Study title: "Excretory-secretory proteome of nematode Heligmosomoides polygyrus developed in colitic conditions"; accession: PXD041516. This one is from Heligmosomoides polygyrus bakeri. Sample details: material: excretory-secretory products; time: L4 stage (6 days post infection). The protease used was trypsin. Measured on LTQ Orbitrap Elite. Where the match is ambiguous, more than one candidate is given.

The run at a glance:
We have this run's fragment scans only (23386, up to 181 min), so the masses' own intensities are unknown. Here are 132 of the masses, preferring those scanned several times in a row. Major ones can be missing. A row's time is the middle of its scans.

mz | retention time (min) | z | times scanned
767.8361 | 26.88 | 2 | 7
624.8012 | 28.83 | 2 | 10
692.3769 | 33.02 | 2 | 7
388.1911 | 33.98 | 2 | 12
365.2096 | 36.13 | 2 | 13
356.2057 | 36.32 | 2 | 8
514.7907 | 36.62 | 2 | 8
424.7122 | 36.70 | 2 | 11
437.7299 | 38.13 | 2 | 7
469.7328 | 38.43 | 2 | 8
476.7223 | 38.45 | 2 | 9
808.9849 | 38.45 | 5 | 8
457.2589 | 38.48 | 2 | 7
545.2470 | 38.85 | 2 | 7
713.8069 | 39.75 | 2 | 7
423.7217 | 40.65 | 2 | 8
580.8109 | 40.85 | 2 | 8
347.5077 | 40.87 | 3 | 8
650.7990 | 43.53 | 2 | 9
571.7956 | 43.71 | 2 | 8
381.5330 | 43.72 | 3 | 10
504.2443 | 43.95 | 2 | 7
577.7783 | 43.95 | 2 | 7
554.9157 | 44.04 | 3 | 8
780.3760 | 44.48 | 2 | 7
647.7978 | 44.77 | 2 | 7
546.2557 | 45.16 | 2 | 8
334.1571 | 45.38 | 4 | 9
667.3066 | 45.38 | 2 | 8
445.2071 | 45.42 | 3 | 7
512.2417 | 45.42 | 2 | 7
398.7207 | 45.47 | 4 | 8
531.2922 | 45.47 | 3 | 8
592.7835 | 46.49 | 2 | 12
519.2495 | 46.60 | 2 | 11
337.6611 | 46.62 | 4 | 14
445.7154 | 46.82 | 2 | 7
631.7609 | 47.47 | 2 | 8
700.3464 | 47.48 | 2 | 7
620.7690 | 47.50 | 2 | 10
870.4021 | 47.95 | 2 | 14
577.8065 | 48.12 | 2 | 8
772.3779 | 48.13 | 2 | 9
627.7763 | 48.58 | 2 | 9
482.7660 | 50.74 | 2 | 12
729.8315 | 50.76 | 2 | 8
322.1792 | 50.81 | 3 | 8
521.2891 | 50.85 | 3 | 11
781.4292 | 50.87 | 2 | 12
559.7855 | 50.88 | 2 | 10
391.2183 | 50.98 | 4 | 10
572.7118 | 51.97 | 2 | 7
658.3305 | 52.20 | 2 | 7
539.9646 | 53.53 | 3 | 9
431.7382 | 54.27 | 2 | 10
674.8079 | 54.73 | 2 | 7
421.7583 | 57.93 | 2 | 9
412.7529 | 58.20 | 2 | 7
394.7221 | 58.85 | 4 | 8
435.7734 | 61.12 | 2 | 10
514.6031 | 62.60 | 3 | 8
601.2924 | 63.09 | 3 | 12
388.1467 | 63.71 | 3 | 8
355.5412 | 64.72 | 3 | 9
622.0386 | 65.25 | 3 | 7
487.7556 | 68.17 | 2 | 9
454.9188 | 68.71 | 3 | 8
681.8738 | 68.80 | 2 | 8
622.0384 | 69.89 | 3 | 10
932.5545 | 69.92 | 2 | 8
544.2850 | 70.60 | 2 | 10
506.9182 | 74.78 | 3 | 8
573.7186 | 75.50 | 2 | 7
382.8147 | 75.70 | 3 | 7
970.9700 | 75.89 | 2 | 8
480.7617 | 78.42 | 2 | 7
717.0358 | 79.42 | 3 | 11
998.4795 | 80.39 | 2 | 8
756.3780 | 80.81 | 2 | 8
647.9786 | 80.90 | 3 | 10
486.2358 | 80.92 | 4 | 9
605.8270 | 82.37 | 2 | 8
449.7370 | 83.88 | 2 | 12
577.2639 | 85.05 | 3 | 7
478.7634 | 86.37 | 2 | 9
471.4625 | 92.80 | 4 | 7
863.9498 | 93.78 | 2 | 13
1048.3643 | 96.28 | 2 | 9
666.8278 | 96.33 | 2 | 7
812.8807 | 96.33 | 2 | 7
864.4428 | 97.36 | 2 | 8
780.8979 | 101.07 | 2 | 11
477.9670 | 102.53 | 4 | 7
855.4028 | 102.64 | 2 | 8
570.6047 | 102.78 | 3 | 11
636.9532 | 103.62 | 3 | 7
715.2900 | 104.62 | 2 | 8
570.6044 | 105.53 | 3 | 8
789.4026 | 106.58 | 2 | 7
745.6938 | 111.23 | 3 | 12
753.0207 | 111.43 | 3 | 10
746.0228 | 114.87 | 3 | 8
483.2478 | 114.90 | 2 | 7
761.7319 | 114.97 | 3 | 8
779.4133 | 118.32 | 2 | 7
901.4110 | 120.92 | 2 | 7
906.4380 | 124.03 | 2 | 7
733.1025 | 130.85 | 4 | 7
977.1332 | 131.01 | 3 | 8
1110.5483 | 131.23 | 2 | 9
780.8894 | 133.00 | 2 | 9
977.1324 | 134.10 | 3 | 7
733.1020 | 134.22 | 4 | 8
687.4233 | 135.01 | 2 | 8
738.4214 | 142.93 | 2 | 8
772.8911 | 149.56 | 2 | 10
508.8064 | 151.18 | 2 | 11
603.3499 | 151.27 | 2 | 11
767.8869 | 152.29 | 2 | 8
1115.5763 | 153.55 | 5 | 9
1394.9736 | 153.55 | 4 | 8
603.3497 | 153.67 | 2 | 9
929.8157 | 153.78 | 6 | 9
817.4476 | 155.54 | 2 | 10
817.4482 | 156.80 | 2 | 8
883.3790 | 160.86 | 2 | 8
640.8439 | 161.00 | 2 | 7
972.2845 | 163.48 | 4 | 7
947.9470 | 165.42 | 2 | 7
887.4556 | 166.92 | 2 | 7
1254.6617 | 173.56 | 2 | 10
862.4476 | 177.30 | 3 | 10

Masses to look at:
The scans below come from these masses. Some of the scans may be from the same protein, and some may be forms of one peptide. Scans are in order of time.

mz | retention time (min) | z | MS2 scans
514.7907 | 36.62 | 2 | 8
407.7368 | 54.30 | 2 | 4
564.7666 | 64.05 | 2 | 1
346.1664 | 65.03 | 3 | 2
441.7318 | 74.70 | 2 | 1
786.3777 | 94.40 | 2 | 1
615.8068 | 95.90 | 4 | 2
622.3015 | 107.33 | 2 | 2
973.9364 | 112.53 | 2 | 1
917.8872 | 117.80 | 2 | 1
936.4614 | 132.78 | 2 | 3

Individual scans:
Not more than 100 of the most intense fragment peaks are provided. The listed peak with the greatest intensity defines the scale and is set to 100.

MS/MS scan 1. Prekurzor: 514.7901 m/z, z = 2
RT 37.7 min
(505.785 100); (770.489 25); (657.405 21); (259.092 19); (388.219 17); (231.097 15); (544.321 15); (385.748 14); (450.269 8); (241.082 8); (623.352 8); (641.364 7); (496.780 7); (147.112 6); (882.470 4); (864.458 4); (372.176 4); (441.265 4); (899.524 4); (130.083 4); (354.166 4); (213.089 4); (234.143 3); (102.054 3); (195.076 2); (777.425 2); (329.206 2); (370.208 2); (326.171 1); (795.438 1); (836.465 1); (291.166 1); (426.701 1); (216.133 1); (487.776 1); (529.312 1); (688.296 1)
Peak labels:
147.112	y1 +K
234.143	y2 +S
291.166	y3 +G
388.219	y4 +P
544.321	y5 +R
657.405	y6 +L
329.206	y6++
770.489	y7 +L
385.748	y7++
899.524	y8 +E
450.269	y8++
259.092	b2 +EE
372.176	b3 +L
641.364	b5 +LR
795.438	b7 +PG
882.470	b8 +S
216.133	y2-H2O
370.208	y4-H2O
441.265	y8-H2O++
241.082	b2-H2O
354.166	b3-H2O
623.352	b5-H2O
777.425	b7-H2O
864.458	b8-H2O
102.054	a1
231.097	a2
505.785	prec-H2O++
Interpretation: EELLRPGSK, 0.99

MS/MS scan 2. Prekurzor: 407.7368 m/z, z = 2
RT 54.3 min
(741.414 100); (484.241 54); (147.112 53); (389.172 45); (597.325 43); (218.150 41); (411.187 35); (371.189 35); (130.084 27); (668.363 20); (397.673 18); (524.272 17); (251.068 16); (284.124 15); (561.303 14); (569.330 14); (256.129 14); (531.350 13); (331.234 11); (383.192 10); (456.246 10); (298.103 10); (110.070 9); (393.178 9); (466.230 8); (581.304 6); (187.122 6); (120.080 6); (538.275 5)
Peak labels:
147.112	y1 +K
218.150	y2 +A
331.234	y3 +I
484.241	b4
597.325	b5 +I
668.363	b6 +A
130.084	y1-NH3
466.230	b4-H2O
456.246	a4
569.330	a5
Interpretation: (+26.02)-LESQIAK, 0.85

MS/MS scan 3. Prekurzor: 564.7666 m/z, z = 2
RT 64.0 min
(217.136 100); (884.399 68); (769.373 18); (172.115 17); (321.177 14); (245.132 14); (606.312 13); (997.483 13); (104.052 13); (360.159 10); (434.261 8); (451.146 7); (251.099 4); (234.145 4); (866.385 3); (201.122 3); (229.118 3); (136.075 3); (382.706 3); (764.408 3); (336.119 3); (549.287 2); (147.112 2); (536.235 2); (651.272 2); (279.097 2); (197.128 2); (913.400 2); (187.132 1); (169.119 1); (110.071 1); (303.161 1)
Peak labels:
147.112	y1 +K
234.145	y2 +S
321.177	y3 +S
434.261	y4 +I
549.287	y5 +D
606.312	y6 +G
769.373	y7 +Y
884.399	y8 +D
997.483	y9 +I
245.132	b2 +MI
360.159	b3 +D
866.385	y8-H2O
217.136	a2
201.122	internal IS
229.118	internal ID
279.097	internal DY
336.119	internal DYG
451.146	internal DYGD
104.052	immonium M
136.075	immonium Y
Interpretation: MIDYGDISSK, 0.99

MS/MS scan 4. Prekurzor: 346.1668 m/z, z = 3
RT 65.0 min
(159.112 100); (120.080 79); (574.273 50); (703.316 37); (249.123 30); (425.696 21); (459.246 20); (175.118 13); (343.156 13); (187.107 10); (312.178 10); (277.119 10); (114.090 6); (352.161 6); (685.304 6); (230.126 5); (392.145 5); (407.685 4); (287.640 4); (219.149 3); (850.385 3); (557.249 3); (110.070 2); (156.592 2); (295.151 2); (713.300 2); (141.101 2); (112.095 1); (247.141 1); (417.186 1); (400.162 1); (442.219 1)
Peak labels:
175.118	y1 +R
312.178	y2 +H
156.592	y2++
459.246	y3 +F
230.126	y3++
574.273	y4 +D
287.640	y4++
703.316	y5 +E
352.161	y5++
850.385	y6 +F
425.696	y6++
187.107	b2 +SV
295.151	y2-NH3
442.219	y3-NH3
557.249	y4-NH3
685.304	y5-H2O
343.156	y5-H2O++
417.186	y6-NH3++
159.112	a2
249.123	internal FE-CO
277.119	internal FE
392.145	internal FED
400.162	internal DFH
110.070	immonium H
120.080	immonium F
Interpretation: SVFEDFHR, 0.99

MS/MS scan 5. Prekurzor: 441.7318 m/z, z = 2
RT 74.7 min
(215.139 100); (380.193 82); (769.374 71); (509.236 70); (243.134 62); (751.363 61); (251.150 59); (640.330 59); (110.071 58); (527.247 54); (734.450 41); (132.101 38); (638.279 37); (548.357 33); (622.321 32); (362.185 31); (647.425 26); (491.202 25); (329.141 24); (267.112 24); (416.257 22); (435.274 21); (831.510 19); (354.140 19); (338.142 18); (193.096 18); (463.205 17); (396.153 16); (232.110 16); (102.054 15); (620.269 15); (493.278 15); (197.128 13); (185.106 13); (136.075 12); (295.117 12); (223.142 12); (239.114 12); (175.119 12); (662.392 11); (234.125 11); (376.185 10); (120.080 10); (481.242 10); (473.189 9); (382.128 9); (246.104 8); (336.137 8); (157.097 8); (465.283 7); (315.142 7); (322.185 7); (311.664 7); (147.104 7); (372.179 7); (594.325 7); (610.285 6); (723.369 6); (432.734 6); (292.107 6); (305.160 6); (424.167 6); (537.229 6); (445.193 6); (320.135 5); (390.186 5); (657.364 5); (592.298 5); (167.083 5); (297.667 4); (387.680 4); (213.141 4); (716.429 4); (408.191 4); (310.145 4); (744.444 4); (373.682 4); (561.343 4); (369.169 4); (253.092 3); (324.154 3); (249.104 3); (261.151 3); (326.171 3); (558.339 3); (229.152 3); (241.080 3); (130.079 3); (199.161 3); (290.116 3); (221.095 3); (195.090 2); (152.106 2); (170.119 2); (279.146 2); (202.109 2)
Peak labels:
132.101	y1 +L
390.186	y3 +EE
527.247	y4 +H
640.330	y5 +L
769.374	y6 +E
243.134	b2 +LE
493.278	b4 +LH
622.321	b5 +E
311.664	b5++
751.363	b6 +E
376.185	b6++
372.179	y3-H2O
509.236	y4-H2O
215.139	a2
465.283	a4
594.325	a5
723.369	a6
251.150	internal LH
362.185	internal ELH-H2O
380.193	internal ELH
396.153	internal HEE
102.054	immonium E
110.071	immonium H
Interpretation: LELHEEL, 0.99

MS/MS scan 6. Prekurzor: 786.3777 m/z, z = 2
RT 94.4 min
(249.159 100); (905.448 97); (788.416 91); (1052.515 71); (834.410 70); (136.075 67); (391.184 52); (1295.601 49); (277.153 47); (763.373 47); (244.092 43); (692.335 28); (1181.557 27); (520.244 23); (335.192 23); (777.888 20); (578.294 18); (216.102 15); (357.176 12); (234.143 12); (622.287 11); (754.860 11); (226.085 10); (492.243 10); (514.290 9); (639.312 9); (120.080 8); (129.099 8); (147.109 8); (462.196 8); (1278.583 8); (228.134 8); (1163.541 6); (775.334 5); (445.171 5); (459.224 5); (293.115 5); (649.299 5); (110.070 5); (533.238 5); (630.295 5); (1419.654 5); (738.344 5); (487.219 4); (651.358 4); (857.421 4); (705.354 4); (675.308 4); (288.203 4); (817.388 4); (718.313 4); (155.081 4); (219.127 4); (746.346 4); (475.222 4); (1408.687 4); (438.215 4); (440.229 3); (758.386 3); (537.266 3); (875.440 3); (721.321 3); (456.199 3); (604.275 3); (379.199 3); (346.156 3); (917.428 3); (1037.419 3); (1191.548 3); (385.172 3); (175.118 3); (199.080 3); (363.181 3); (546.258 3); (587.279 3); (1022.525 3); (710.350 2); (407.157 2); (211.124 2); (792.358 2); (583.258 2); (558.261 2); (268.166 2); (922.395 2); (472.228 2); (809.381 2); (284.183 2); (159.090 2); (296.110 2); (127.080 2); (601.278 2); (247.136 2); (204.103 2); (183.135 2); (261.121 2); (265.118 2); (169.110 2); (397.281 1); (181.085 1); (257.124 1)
Peak labels:
234.143	y2 +SK
335.192	y3 +T
578.294	y5 +GW
692.335	y6 +N
763.373	y7 +A
834.410	y8 +A
905.448	y9 +A
1052.515	y10 +F
1181.557	y11 +E
1295.601	y12 +N
1408.687	y13 +L
277.153	b2 +YL
520.244	b4 +NE
738.344	b6 +FA
809.381	b7 +A
675.308	y6-NH3
746.346	y7-NH3
817.388	y8-NH3
1163.541	y11-H2O
1278.583	y12-NH3
649.299	b5-H2O
721.321	b6-NH3
792.358	b7-NH3
249.159	a2
492.243	a4
710.350	a6
228.134	internal LN
244.092	internal NE
257.124	internal AAN
357.176	internal LNE
462.196	internal NEFA
120.080	immonium F
136.075	immonium Y
159.090	immonium W
Interpretation: YLNEFAAANGWTSK, 0.99

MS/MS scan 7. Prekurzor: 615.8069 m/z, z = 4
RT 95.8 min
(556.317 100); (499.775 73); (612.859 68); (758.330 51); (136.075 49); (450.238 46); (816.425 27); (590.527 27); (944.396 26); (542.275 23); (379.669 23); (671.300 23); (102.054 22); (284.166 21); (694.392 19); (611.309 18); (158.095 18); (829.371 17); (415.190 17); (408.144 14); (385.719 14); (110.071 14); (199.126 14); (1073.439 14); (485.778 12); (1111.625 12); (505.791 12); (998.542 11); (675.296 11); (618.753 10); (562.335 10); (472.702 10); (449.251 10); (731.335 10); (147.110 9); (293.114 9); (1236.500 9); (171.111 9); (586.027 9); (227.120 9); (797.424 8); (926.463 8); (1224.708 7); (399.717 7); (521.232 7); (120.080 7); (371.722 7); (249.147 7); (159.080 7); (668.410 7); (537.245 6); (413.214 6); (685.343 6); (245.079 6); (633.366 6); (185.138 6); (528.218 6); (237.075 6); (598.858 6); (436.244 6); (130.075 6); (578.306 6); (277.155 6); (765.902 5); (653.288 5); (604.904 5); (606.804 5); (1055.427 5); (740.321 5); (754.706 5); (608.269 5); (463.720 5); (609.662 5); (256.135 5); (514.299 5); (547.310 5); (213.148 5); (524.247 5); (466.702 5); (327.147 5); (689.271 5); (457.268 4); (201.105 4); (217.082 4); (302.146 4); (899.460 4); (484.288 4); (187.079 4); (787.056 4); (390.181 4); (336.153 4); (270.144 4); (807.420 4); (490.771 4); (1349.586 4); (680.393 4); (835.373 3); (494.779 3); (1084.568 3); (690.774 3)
Peak labels:
147.110	y1 +K
413.214	y3 +EH
671.300	y5 +EE
336.153	y5++
758.330	y6 +S
379.669	y6++
829.371	y7 +A
415.190	y7++
944.396	y8 +D
472.702	y8++
1073.439	y9 +E
1236.500	y10 +Y
618.753	y10++
1349.586	y11 +L
675.296	y11++
685.343	y17+++
754.706	y19+++ +AH
787.056	y20+++ +P
270.144	b3 +TPA
633.366	b6 +HLL
385.719	b7++ +H
450.238	b8++ +E
998.542	b9 +V
499.775	b9++
1111.625	b10 +I
556.317	b10++
1224.708	b11 +L
612.859	b11++
694.392	b12++ +Y
816.425	b14++ +ED
524.247	y4-H2O
653.288	y5-H2O
327.147	y5-H2O++
740.321	y6-H2O
1055.427	y9-H2O
528.218	y9-H2O++
490.771	b9-H2O++
547.310	b10-H2O++
807.420	b14-H2O++
171.111	a2
611.309	prec-H2O++++
217.082	internal SE
277.155	internal LY
293.114	internal YE
102.054	immonium E
110.071	immonium H
136.075	immonium Y
Interpretation: TPAHLLHEVILYEDASEEEHK, 0.99

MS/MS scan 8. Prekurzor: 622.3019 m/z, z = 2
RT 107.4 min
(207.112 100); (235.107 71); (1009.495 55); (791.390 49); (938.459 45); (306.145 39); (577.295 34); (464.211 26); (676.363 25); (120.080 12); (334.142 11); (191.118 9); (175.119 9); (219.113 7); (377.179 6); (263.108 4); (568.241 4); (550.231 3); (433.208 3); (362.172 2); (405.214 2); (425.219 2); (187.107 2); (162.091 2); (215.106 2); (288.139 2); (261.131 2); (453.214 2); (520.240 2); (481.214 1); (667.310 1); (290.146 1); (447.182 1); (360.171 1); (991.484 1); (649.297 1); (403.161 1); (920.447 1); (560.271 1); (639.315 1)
Peak labels:
175.119	y1 +R
290.146	y2 +D
377.179	y3 +S
464.211	y4 +S
577.295	y5 +L
676.363	y6 +V
791.390	y7 +D
938.459	y8 +F
1009.495	y9 +A
235.107	b2 +SF
306.145	b3 +A
453.214	b4 +F
568.241	b5 +D
667.310	b6 +V
447.182	y4-NH3
560.271	y5-NH3
920.447	y8-H2O
991.484	y9-H2O
550.231	b5-H2O
649.297	b6-H2O
207.112	a2
425.219	a4
639.315	a6
191.118	internal FA-CO
219.113	internal FA
334.142	internal AFD
362.172	internal FDV
433.208	internal AFDV
120.080	immonium F
Interpretation: SFAFDVLSSDR, 0.99

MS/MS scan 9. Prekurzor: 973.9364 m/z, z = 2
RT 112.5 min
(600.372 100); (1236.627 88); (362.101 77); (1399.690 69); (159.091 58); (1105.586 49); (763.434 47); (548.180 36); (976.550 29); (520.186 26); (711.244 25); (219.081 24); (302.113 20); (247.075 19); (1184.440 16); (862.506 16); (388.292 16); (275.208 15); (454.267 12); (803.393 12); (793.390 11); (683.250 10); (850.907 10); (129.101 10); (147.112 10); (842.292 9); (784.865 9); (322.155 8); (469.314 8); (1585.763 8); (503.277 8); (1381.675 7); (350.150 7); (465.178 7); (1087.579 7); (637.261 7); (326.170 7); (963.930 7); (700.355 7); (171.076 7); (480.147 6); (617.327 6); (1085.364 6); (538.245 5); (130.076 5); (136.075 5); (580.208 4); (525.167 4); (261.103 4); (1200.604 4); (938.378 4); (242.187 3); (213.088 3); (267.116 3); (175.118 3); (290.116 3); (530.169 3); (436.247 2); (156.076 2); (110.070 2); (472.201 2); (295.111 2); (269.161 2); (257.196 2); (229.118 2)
Peak labels:
147.112	y1 +K
275.208	y2 +K
388.292	y3 +L
600.372	y5 +PD
763.434	y6 +Y
862.506	y7 +V
976.550	y8 +N
1105.586	y9 +E
1236.627	y10 +M
1399.690	y11 +Y
700.355	y11++
1585.763	y12 +W
793.390	y12++
850.907	y13++ +D
247.075	b2 +DM
362.101	b3 +D
548.180	b4 +W
711.244	b5 +Y
842.292	b6 +M
1085.364	b8 +EN
1184.440	b9 +V
129.101	y1-H2O
257.196	y2-H2O
1087.579	y9-H2O
1381.675	y11-H2O
530.169	b4-H2O
219.081	a2
520.186	a4
683.250	a5
213.088	internal PD
229.118	internal DL
242.187	internal LK
267.116	internal YM-CO
295.111	internal YM
302.113	internal DW
322.155	internal WY-CO
326.170	internal PDL
350.150	internal WY
454.267	internal PDLK
465.178	internal DWY
136.075	immonium Y
159.091	immonium W
Interpretation: DMDWYMENVYPDLKK, 0.99

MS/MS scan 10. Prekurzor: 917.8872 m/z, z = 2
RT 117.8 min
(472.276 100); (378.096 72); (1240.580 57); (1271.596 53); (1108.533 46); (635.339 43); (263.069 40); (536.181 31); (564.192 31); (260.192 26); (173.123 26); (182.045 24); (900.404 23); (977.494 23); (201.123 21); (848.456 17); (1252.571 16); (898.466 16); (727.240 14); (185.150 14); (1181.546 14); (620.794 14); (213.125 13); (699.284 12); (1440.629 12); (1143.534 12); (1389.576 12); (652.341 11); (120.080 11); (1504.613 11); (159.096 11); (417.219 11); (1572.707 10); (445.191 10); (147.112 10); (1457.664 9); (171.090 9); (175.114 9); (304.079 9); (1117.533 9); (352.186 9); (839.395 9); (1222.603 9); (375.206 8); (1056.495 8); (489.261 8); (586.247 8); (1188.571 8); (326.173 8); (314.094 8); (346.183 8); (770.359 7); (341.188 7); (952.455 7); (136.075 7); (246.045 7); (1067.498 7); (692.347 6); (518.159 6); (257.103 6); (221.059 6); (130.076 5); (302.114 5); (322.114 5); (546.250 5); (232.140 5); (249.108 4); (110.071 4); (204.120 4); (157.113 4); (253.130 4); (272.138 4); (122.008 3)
Peak labels:
147.112	y1 +K
472.276	y4 +PDL
635.339	y5 +Y
848.456	y7 +NV
977.494	y8 +E
1108.533	y9 +M
1271.596	y10 +Y
1457.664	y11 +W
1572.707	y12 +D
263.069	b2 +DM(+15.99)
378.096	b3 +D
727.240	b5 +WY
302.114	internal DW
326.173	internal PDL
136.075	immonium Y
Interpretation: DM(+15.99)DWYMENVYPDLK, 0.99

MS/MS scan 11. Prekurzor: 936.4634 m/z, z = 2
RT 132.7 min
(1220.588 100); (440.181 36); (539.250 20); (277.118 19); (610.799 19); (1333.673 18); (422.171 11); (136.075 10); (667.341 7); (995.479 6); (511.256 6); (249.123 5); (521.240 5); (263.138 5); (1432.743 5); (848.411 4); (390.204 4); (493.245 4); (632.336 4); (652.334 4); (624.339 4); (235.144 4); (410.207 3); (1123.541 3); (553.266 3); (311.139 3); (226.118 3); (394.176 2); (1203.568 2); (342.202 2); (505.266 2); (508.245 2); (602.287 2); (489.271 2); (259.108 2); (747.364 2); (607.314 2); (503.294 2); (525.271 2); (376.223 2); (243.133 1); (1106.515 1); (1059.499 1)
Peak labels:
503.294	y4
632.336	y5 +E
747.364	y6 +D
848.411	y7 +T
995.479	y8 +F
1123.541	y9 +Q
1220.588	y10 +P
610.799	y10++
1333.673	y11 +L
667.341	y11++
1432.743	y12 +V
277.118	b2 +EF
440.181	b3 +Y
539.250	b4 +V
652.334	b5 +L
1106.515	y9-NH3
553.266	y9-H2O++
1203.568	y10-NH3
602.287	y10-NH3++
259.108	b2-H2O
422.171	b3-H2O
521.240	b4-H2O
249.123	a2
511.256	a4
624.339	a5
226.118	internal PQ
235.144	internal YV-CO
243.133	internal EL
263.138	internal YV
311.139	internal FY
376.223	internal YVL
410.207	internal FYV
136.075	immonium Y
Interpretation: EFYVLPQFTDELQSR, 0.99

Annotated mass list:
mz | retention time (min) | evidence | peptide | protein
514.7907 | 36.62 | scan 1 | EELLRPGSK | Inhibitor_I29 domain-containing protein (A0A183F3W3)
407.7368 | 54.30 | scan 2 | (+26.02)-LESQIAK | Peptidase_M13_N domain-containing protein (A0A183GFK3)
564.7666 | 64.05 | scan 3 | MIDYGDISSK | Glyco_trans_2-like domain-containing protein (A0A183GB74)
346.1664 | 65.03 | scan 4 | SVFEDFHR | Inhibitor_I29 domain-containing protein (A0A183F3W3)
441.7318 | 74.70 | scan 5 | LELHEEL | Glyco_trans_2-like domain-containing protein (A0A183GB74)
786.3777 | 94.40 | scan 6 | YLNEFAAANGWTSK | Glyco_trans_2-like domain-containing protein (A0A183GB74)
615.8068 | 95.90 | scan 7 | TPAHLLHEVILYEDASEEEHK | Glyco_trans_2-like domain-containing protein (A0A183GB74)
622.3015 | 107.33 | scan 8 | SFAFDVLSSDR | Glyco_trans_2-like domain-containing protein (A0A183GB74)
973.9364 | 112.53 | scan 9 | DMDWYMENVYPDLKK | Glyco_trans_2-like domain-containing protein (A0A183GB74)
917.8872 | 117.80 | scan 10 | DM(+15.99)DWYMENVYPDLK | Glyco_trans_2-like domain-containing protein (A0A183GB74)
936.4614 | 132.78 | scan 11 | EFYVLPQFTDELQSR | Peptidase_M13_N domain-containing protein (A0A183GFK3)

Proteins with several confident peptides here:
- Scans 1 and 4: 2 peptides of Inhibitor_I29 domain-containing protein (HPBE_LOCUS856, A0A183F3W3). These scans cover residues 30-37 and 54-62 of its 143 residues.
- Scans 2 and 11: 2 peptides of Peptidase_M13_N domain-containing protein (HPBE_LOCUS21180, A0A183GFK3). These scans cover residues 4-18 and 54-60 of its 186 residues.
- Scans 3, 5, 6, 7, 8, 9 and 10: 7 peptides of Glyco_trans_2-like domain-containing protein (HPBE_LOCUS19325, A0A183GB74). These scans cover residues 22-32, 83-103, 107-120, 330-339, 350-364 and 368-374 of its 374 residues.